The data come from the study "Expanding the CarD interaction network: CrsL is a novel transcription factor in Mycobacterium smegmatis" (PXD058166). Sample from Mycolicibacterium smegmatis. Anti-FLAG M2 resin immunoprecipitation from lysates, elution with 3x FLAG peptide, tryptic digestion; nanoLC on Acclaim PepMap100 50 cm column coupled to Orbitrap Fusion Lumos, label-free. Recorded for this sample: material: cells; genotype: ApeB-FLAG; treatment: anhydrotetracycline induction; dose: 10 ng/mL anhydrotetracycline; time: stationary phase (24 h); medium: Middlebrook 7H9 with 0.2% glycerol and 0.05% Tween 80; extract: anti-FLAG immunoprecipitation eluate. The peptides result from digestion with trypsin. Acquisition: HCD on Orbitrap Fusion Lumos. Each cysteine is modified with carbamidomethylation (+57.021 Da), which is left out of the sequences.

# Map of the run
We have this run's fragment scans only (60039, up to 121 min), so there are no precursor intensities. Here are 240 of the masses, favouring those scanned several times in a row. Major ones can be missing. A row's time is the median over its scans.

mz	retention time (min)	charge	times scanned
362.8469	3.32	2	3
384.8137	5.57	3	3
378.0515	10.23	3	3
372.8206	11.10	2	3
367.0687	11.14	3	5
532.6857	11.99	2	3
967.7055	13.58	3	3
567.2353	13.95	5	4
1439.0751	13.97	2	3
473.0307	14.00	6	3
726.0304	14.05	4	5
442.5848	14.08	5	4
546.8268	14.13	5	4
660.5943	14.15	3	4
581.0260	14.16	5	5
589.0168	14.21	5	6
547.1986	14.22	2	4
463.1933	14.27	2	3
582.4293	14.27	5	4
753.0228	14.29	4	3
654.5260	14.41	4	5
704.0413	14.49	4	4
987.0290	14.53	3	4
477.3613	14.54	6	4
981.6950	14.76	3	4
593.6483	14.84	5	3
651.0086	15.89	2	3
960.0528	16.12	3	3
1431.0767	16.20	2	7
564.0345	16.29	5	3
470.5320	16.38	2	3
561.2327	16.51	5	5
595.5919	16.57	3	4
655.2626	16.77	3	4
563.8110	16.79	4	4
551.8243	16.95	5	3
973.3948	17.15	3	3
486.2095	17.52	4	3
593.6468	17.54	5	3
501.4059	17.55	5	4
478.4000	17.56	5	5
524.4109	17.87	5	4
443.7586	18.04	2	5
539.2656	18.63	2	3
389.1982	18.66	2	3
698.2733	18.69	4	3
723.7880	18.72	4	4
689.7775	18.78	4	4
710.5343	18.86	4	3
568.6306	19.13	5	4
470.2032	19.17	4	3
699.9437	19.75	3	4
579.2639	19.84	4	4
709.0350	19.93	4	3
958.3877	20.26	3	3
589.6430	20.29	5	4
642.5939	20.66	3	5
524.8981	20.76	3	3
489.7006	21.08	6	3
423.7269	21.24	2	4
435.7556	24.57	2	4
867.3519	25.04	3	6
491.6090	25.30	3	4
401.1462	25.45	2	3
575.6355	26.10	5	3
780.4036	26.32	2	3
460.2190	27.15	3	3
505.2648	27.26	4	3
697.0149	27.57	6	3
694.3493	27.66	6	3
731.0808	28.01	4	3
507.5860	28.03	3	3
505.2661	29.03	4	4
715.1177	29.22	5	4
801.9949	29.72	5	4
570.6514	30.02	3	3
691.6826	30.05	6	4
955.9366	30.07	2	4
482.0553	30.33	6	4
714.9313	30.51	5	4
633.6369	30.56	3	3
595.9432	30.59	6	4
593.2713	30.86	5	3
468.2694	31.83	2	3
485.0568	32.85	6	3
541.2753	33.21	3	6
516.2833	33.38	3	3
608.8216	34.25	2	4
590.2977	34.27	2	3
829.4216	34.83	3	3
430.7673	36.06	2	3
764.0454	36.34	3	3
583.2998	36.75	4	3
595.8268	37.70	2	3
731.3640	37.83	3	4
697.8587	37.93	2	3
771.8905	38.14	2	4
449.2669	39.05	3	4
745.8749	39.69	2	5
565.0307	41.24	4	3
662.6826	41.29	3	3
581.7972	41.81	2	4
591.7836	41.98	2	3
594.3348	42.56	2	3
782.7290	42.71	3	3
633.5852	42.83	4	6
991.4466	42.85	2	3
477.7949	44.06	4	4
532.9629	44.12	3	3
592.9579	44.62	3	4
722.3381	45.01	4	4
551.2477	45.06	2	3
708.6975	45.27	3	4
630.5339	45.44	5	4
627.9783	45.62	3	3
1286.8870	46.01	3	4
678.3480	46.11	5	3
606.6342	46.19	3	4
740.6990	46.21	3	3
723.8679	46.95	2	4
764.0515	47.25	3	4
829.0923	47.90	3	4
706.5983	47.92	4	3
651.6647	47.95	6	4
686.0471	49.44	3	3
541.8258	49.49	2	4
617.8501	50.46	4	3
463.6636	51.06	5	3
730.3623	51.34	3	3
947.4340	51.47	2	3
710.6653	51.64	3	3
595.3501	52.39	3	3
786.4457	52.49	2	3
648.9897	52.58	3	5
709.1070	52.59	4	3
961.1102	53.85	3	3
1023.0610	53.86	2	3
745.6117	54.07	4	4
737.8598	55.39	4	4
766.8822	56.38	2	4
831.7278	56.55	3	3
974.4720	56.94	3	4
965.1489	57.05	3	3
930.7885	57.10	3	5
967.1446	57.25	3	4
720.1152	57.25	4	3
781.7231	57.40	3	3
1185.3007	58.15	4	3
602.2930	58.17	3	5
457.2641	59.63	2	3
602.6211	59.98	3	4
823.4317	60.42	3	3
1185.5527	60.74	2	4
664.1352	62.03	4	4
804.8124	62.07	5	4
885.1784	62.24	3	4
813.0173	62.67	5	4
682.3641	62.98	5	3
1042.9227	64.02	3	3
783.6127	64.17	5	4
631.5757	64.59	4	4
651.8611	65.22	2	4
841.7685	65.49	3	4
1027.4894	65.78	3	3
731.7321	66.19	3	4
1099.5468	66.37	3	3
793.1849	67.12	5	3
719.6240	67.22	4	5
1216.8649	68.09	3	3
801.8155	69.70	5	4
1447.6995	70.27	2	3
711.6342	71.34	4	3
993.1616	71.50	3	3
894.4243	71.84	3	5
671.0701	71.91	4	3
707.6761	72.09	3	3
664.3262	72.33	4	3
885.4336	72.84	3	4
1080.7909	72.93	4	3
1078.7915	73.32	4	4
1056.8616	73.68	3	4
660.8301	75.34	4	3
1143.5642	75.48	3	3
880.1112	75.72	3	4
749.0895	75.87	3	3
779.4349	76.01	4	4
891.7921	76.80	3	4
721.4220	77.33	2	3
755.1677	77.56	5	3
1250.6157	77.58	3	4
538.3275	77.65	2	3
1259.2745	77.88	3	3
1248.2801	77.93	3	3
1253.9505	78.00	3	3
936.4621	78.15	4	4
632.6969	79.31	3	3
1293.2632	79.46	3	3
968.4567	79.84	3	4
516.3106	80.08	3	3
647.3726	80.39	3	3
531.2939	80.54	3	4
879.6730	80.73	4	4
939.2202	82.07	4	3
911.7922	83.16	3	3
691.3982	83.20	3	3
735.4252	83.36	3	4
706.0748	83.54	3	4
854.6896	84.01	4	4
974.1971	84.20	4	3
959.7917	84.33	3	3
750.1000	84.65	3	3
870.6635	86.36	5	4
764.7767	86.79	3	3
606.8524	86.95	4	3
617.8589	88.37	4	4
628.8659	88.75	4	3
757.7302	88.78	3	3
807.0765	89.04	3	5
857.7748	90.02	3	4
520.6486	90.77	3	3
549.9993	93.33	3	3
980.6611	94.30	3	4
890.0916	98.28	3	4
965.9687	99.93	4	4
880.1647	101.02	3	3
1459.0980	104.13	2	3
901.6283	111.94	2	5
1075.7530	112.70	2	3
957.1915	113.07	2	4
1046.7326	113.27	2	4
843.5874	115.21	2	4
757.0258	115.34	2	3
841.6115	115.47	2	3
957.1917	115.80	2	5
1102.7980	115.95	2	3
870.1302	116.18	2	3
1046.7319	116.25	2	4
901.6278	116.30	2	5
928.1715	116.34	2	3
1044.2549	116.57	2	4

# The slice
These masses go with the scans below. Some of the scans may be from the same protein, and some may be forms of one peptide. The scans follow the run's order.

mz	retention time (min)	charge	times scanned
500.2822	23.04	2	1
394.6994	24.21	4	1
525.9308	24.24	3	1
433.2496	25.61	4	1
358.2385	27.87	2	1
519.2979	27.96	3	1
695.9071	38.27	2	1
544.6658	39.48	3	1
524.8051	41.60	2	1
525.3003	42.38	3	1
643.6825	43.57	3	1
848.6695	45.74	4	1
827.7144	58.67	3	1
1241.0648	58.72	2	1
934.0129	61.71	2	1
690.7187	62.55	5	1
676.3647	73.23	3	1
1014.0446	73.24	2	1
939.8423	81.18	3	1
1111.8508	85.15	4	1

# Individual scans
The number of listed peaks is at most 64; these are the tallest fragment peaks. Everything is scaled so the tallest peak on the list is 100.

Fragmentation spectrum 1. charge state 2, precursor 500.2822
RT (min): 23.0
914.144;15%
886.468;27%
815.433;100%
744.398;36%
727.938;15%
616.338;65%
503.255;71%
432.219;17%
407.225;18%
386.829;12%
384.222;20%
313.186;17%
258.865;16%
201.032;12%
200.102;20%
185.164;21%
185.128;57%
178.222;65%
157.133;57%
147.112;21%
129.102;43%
Peptide: IAAGALAEAGR (very strong, 99%)
Annotation:
157.133	a2
185.128	b2
200.102	internal AAG
313.186	b4
384.222	b5
432.219	y4
503.255	y5
616.338	y6
744.398	y8
815.433	y9
886.468	y10

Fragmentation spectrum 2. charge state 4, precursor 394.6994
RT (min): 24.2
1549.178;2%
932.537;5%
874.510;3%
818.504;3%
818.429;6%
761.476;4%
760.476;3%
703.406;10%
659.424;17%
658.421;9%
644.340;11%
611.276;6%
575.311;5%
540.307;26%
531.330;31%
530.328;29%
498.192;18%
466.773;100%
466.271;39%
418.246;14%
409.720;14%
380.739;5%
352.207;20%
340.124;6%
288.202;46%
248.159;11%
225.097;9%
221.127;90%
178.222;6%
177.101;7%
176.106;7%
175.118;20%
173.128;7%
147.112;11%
Peptide: ASHSDIFDGIRETK (strong, 90%)
Annotation:
147.112	y1
248.159	y2
352.207	y6 2+
409.720	y7 2+
498.192	b5
611.276	b6
703.406	y6
818.429	y7

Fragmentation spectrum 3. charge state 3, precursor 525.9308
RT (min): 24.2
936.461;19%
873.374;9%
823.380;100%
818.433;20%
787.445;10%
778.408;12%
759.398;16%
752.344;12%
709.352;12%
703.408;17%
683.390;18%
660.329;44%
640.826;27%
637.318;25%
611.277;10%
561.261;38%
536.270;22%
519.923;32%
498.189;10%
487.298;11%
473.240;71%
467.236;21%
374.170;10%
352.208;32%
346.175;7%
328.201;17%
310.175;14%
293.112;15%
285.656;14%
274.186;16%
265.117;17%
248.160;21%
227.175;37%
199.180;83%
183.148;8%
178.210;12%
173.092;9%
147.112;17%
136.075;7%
The same neutral mass as scan 2, in a different charge state and at about the same time. Recurring here: that scan's b5, b6, y1, y2, y6, y6 2+ and y7.
Peptide: ASHSDIFDGIRETK (very strong, 99%)
Annotation:
147.112	y1
248.160	y2
352.208	y6 2+
473.240	y12 3+
498.189	b5
519.923	prec-H2O 3+
611.277	b6
640.826	y11 2+
703.408	y6
709.352	y12 2+
818.433	y7
873.374	b8
Another precursor seems to contribute: ILADTPEYK (2+), giving b2 227.175, y2 310.175, y4 536.270, y5 637.318, y6 752.344, y7 823.380, y8 936.461

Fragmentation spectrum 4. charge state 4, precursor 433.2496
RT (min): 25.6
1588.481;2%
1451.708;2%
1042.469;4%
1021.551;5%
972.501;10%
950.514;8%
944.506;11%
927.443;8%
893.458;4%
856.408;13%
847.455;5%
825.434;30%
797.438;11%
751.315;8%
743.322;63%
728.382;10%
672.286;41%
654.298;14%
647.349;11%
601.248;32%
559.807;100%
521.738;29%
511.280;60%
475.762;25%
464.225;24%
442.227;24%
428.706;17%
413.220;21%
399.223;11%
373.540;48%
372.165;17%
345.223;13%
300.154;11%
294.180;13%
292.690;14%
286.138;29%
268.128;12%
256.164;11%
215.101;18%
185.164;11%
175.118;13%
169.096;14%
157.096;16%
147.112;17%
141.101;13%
Peptide: VKPTSVPAFRPGAQFK (strong, 90%)
Annotation:
147.112	y1
268.128	internal PTS-H2O
286.138	internal PTS
294.180	y2
373.540	y10 3+
475.762	y8 2+
511.280	y9 2+
559.807	y10 2+
647.349	y6
950.514	y8
1021.551	y9
Another precursor seems to contribute: GVVDALAAHCER (3+), giving b2 157.096, y1 175.118, b3 256.164, b5 442.227, y4 601.248, y5 672.286, y6 743.322, y7 856.408, y8 927.443, y9 1042.469

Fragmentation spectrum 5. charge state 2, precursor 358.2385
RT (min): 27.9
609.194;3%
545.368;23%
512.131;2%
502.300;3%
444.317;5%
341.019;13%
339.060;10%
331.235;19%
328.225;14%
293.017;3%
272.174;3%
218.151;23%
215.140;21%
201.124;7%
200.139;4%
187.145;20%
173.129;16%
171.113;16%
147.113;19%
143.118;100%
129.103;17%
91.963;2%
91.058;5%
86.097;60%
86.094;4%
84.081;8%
Peptide: GITILAK (strong, 95%)
Annotation:
84.081	immonium K-NH3
86.097	immonium L/I
129.103	y1-H2O
143.118	a2
147.113	y1
171.113	b2
187.145	internal IT-CO
200.139	y2-H2O
201.124	y2-NH3
215.140	internal IT
218.151	y2
328.225	internal ITI
331.235	y3
444.317	y4
545.368	y5

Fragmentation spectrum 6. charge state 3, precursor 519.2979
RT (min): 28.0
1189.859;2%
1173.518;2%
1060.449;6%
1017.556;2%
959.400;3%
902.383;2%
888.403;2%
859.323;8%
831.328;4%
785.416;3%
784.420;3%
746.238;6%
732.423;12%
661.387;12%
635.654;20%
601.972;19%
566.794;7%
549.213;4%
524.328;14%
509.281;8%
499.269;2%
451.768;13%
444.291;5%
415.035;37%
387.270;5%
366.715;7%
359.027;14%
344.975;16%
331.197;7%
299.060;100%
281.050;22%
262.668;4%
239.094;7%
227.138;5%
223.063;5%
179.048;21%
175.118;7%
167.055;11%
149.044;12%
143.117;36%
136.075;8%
Peptide: IKEEVGAGINTGIVR (strong, 90%)
Annotation:
175.118	y1
387.270	y3
444.291	y4
784.420	b8

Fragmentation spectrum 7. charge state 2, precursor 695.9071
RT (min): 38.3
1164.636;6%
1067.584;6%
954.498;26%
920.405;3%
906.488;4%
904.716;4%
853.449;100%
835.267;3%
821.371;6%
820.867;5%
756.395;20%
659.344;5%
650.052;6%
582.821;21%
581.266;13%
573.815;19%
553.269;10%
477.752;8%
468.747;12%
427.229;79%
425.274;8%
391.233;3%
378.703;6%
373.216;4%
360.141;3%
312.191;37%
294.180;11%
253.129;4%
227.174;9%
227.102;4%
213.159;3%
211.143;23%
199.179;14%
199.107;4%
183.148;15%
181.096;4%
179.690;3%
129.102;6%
Peptide: LLPLTPPGQTPTR (very strong, 99%)
Annotation:
181.096	internal TP-H2O
183.148	internal LP-CO
199.107	internal TP
199.179	a2
211.143	internal LP
227.174	b2
294.180	internal PLT-H2O
312.191	internal PLT
373.216	y3
378.703	y7 2+
425.274	internal LPLT
427.229	y8 2+
468.747	y9-H2O 2+
477.752	y9 2+
573.815	y11-H2O 2+
582.821	y11 2+
659.344	y6
756.395	y7
853.449	y8
954.498	y9
1067.584	y10
1164.636	y11

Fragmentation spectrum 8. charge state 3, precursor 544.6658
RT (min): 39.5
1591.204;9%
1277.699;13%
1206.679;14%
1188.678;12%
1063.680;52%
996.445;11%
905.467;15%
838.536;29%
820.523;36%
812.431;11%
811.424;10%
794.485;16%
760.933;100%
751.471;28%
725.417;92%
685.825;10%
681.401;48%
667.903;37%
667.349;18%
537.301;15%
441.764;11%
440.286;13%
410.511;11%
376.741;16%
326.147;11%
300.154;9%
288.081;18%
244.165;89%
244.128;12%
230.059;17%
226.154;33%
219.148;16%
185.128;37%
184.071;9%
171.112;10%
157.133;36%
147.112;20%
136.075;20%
Peptide: SALRPGVLSPTLPVPK (strong, 90%)
Annotation:
147.112	y1
226.154	y2-H2O
244.165	y2
440.286	y4
681.401	b7
751.471	y7
794.485	b8
Another precursor seems to contribute: IADGDVPKPILTGIPK (3+), giving b2 185.128, b3 300.154, y8 838.536, y10 1063.680, b13 1277.699

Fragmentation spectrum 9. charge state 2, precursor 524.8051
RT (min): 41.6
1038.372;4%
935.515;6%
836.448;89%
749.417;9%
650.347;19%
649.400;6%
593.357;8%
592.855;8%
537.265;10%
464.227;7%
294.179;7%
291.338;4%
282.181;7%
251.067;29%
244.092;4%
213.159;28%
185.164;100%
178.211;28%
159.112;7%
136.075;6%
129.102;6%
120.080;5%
Peptide: LVSVINEFK (very strong, 99%)
Annotation:
120.080	immonium F
129.102	y1-H2O
185.164	a2
213.159	b2
244.092	internal NE
282.181	b3-H2O
294.179	y2
537.265	y4
650.347	y5
749.417	y6
836.448	y7
935.515	y8

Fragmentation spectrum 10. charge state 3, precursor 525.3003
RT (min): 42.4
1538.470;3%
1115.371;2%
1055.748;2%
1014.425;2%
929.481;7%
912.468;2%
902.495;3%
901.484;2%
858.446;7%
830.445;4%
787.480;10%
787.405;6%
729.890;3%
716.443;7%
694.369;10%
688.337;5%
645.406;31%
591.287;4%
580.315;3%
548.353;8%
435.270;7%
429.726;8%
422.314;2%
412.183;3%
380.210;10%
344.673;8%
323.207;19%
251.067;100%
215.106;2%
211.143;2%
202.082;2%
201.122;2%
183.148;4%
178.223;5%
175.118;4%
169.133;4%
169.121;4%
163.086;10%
Peptide: FGRTEPVAAPILFR (very strong, 99%)
Annotation:
175.118	y1
183.148	internal PI-CO
211.143	internal PI
323.207	y5 2+
344.673	b6 2+
429.726	b8 2+
435.270	y3
548.353	y4
591.287	b5
645.406	y5
688.337	b6
716.443	y6
787.405	b7
787.480	y7
830.445	a8
858.446	b8
901.484	a9
929.481	b9

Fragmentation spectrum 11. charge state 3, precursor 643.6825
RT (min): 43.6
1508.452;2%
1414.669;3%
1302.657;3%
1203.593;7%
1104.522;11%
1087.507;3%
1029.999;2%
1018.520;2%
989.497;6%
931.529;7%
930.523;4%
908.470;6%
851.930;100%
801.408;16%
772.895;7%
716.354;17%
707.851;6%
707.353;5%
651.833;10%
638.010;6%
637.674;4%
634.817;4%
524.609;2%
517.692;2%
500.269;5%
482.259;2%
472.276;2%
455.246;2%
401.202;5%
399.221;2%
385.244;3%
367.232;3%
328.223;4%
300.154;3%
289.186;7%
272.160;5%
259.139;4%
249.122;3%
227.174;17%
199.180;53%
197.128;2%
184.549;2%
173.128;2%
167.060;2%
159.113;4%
Peptide: LITGIEVVDEATQRDAAK (very strong, 99%)
Annotation:
199.180	a2
227.174	b2
272.160	y3-NH3
289.186	y3
300.154	internal GIE
328.223	b3
367.232	b4-H2O
385.244	b4
399.221	internal GIEV
401.202	internal TGIE
637.674	prec-H2O 3+
638.010	prec-H2O 3+ M+1
651.833	y12 2+
707.353	y13-H2O 2+
707.851	y13-H2O 2+ M+1
716.354	y13 2+
772.895	y14 2+
801.408	y15 2+
851.930	y16 2+
908.470	y17 2+
989.497	y9
1104.522	y10
1203.593	y11
1302.657	y12
1414.669	y13-NH3

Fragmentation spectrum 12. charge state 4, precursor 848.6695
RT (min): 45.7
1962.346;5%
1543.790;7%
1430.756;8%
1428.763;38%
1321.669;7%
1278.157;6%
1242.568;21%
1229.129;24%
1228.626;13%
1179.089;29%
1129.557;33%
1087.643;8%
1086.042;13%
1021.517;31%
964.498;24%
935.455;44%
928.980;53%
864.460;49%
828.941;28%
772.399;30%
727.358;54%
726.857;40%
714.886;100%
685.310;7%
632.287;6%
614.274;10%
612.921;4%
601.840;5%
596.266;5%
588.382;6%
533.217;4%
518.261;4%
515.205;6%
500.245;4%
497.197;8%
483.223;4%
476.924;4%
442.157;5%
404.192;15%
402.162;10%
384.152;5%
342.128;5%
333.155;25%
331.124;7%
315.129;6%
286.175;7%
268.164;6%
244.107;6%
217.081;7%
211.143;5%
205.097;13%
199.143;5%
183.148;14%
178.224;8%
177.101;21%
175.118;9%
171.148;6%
Peptide: GFQASDGSSVVVSENAEALDPEDLEKESVKVR (very strong, 99%)
Annotation:
171.148	internal VV-CO
175.118	y1
177.101	a2
199.143	internal VV
205.097	b2
217.081	internal SE
268.164	internal SVV-H2O
286.175	internal SVV
315.129	internal ENA
331.124	internal SEN
333.155	b3
342.128	internal DPE
402.162	internal QASD
404.192	b4
476.924	y12 3+
588.382	y5
601.840	y10 2+
714.886	y12 2+
772.399	y13 2+
828.941	y14 2+
864.460	y15 2+
928.980	y16 2+
964.498	y17 2+
1021.517	y18 2+
1086.042	y19 2+
1087.643	y9
1129.557	y20 2+
1179.089	y21 2+
1228.626	y22 2+
1229.129	y22 2+ M+1
1278.157	y23 2+
1321.669	y24 2+
1428.763	y12
1543.790	y13

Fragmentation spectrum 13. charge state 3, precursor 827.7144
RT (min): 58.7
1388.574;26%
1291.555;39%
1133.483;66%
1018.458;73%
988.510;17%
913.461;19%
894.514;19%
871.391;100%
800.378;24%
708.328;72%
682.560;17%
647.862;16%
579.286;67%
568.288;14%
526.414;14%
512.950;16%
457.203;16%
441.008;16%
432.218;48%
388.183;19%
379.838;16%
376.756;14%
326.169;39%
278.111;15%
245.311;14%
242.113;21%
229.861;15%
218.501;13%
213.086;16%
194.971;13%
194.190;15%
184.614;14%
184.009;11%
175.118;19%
Peptide: TSAQSPDLLYNGTDFYEFGAER (very strong, 99%)
Annotation:
175.118	y1
213.086	internal PD
242.113	b3-H2O
278.111	internal YN
326.169	internal PDL
388.183	b4
432.218	y4
457.203	b5-H2O
579.286	y5
708.328	y6
800.378	b8
871.391	y7
913.461	b9
1018.458	y8
1133.483	y9
1291.555	y11
1388.574	y12-NH3

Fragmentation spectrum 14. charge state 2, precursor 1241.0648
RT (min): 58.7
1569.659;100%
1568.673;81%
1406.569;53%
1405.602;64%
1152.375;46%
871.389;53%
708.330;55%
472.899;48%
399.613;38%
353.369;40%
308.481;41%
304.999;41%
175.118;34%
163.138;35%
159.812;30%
Same neutral mass as scan 13, at another charge and at about the same time. The peaks in common include scan 13's y1, y6 and y7.
Peptide: TSAQSPDLLYNGTDFYEFGAER (weak, 60%)
Annotation:
175.118	y1
708.330	y6
871.389	y7
1405.602	y12
1568.673	y13

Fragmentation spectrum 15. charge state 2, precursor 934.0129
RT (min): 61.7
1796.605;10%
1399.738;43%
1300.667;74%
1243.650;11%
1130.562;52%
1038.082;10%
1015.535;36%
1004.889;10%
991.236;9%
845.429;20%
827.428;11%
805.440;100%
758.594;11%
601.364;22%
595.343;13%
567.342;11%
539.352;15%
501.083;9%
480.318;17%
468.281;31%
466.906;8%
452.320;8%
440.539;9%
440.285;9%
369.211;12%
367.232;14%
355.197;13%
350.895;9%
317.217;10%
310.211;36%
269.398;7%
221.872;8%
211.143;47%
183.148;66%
Peptide: TGVPIVGIDGIEDGLNAVK (very strong, 99%)
Annotation:
183.148	internal PI-CO
211.143	internal PI
310.211	internal VPI
317.217	y3
355.197	b4
367.232	internal GVPI
440.285	a5
468.281	b5
480.318	internal PIVGI
539.352	a6
567.342	b6
595.343	internal PIVGID
601.364	y6
805.440	y16 2+
827.428	y8-H2O
845.429	y8
1015.535	y10
1130.562	y11
1243.650	y12
1300.667	y13
1399.738	y14

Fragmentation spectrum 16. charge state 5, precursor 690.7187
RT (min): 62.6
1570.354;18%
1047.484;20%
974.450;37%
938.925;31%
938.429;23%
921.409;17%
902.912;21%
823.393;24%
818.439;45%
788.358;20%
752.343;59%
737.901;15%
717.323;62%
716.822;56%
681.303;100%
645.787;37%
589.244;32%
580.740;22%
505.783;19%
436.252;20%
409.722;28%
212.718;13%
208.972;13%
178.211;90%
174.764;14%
Peptide: IDTGHDHGAGDTLAAAAACALAHGMDMPDAVAFAK (strong, 90%)
Annotation:
409.722	y8 2+
436.252	y4
589.244	b12 2+
645.787	b13 2+
681.303	b14 2+
716.822	b15 2+
717.323	b15 2+ M+1
752.343	b16 2+
818.439	y8
823.393	b18 2+
902.912	y17 2+
938.429	y18 2+
938.925	b20 2+
1047.484	y10-NH3

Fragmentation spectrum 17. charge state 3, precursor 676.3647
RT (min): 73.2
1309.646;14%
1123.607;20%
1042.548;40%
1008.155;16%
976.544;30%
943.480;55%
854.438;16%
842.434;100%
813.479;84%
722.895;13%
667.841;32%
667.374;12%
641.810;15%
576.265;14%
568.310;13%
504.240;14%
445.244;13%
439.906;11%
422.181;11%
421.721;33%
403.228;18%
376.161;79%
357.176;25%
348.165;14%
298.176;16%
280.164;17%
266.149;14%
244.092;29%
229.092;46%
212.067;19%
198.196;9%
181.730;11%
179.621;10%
Peptide: NELFPIASLVTPNLDEVR (strong, 90%)
Annotation:
244.092	b2
280.164	internal VTP-H2O
298.176	internal VTP
357.176	b3
403.228	y3
421.721	y7 2+
504.240	b4
842.434	y7
854.438	b8-H2O
943.480	y8
1042.548	y9

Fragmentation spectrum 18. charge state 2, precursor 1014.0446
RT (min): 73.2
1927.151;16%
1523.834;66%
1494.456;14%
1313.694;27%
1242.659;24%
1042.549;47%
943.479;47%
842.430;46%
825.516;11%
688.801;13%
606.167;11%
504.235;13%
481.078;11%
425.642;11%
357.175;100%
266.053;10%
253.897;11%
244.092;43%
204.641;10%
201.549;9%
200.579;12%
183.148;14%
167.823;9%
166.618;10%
The same neutral mass as scan 17, at another charge and at about the same time. The peaks in common include that scan's b2, b3, y7, y8 and y9.
Peptide: NELFPIASLVTPNLDEVR (strong, 90%)
Annotation:
244.092	b2
357.175	b3
842.430	y7
943.479	y8
1042.549	y9
1242.659	y11
1313.694	y12
1523.834	y14

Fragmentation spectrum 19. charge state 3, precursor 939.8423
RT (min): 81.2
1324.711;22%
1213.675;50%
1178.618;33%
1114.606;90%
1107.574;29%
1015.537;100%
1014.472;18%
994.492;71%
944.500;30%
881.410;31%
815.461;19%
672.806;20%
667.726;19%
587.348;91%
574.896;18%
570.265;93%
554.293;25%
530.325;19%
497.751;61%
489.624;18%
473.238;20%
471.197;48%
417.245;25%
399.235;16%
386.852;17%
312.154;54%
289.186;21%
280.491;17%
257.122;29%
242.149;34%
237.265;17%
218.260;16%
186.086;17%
Peptide: GFHEVPVDIIAGQIQVVAEDIGIQAAK (very strong, 99%)
Annotation:
186.086	internal GQ
242.149	internal QI
257.122	internal AGQ
289.186	y3
312.154	internal PVD
399.235	y4-H2O
417.245	y4
471.197	b4
497.751	b9 2+
530.325	y5
554.293	b10 2+
570.265	b5
587.348	y6
815.461	y8
881.410	b8
944.500	y9
994.492	b9
1015.537	y10
1107.574	b10
1114.606	y11
1178.618	b11
1213.675	y12
1324.711	y13-NH3

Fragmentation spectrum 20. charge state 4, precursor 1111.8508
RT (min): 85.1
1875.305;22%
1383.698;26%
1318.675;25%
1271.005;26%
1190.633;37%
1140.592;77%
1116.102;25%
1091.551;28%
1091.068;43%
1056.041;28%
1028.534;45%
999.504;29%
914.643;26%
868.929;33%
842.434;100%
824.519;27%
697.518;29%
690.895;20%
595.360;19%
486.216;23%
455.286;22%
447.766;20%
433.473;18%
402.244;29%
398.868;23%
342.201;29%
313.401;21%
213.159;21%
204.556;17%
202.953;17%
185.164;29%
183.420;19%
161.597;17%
Peptide: LVELLKQPQYSPLAVEEQVVAIFLGTQGHLDSVPVEDVQR (strong, 90%)
Annotation:
185.164	a2
213.159	b2
342.201	b3
402.244	y3
455.286	b4
486.216	internal VEEQ
824.519	b7
842.434	y7
868.929	y16 2+
1028.534	y9
1091.068	y20 2+
1140.592	y21 2+
1318.675	y24 2+

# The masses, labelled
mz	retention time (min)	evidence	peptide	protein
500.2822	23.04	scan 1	IAAGALAEAGR	map
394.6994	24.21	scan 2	ASHSDIFDGIRETK	atpA
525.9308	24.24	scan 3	ASHSDIFDGIRETK	atpA
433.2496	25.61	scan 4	VKPTSVPAFRPGAQFK	hup
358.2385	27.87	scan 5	GITILAK	-
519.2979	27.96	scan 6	IKEEVGAGINTGIVR	mmpL4b
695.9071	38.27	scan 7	LLPLTPPGQTPTR	thiD
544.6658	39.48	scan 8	SALRPGVLSPTLPVPK	map
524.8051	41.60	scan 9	LVSVINEFK	atpA
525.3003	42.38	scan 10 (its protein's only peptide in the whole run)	FGRTEPVAAPILFR	Mycothiol-dependent maleylpyruvate isomerase metal-binding domain-containing protein (I7F5N8) (rests on one peptide)
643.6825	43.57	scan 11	LITGIEVVDEATQRDAAK	thiD
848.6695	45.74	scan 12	GFQASDGSSVVVSENAEALDPEDLEKESVKVR	atpA
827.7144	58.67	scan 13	TSAQSPDLLYNGTDFYEFGAER	thiD
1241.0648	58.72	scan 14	TSAQSPDLLYNGTDFYEFGAER (uncertain)	thiD, if the peptide is right
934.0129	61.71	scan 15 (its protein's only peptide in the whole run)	TGVPIVGIDGIEDGLNAVK	thpA (or a close relative) (rests on one peptide)
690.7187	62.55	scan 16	IDTGHDHGAGDTLAAAAACALAHGMDMPDAVAFAK	thiD
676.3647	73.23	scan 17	NELFPIASLVTPNLDEVR	thiD
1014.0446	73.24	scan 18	NELFPIASLVTPNLDEVR	thiD
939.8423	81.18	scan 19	GFHEVPVDIIAGQIQVVAEDIGIQAAK	thiD
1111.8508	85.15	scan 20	LVELLKQPQYSPLAVEEQVVAIFLGTQGHLDSVPVEDVQR	atpA

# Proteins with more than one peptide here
- Scans 1 and 8: 2 peptides of Methionine aminopeptidase (map, I7FJS2). These scans cover residues 5-20 and 56-66 of its 285 residues.
- Scans 2, 3, 9, 12 and 20: 4 peptides of ATP synthase subunit alpha (atpA, A0R202). These scans cover residues 427-466, 477-490, 500-508 and 510-541 of its 548 residues.
- Scans 7, 11, 13, 16, 17, 18 and 19: 6 peptides of Hydroxymethylpyrimidine/phosphomethylpyrimidine kinase (thiD, A0QQP1). These scans cover residues 3-15, 61-87, 138-173 and 192-248 of its 278 residues. Scan 14 may belong here too.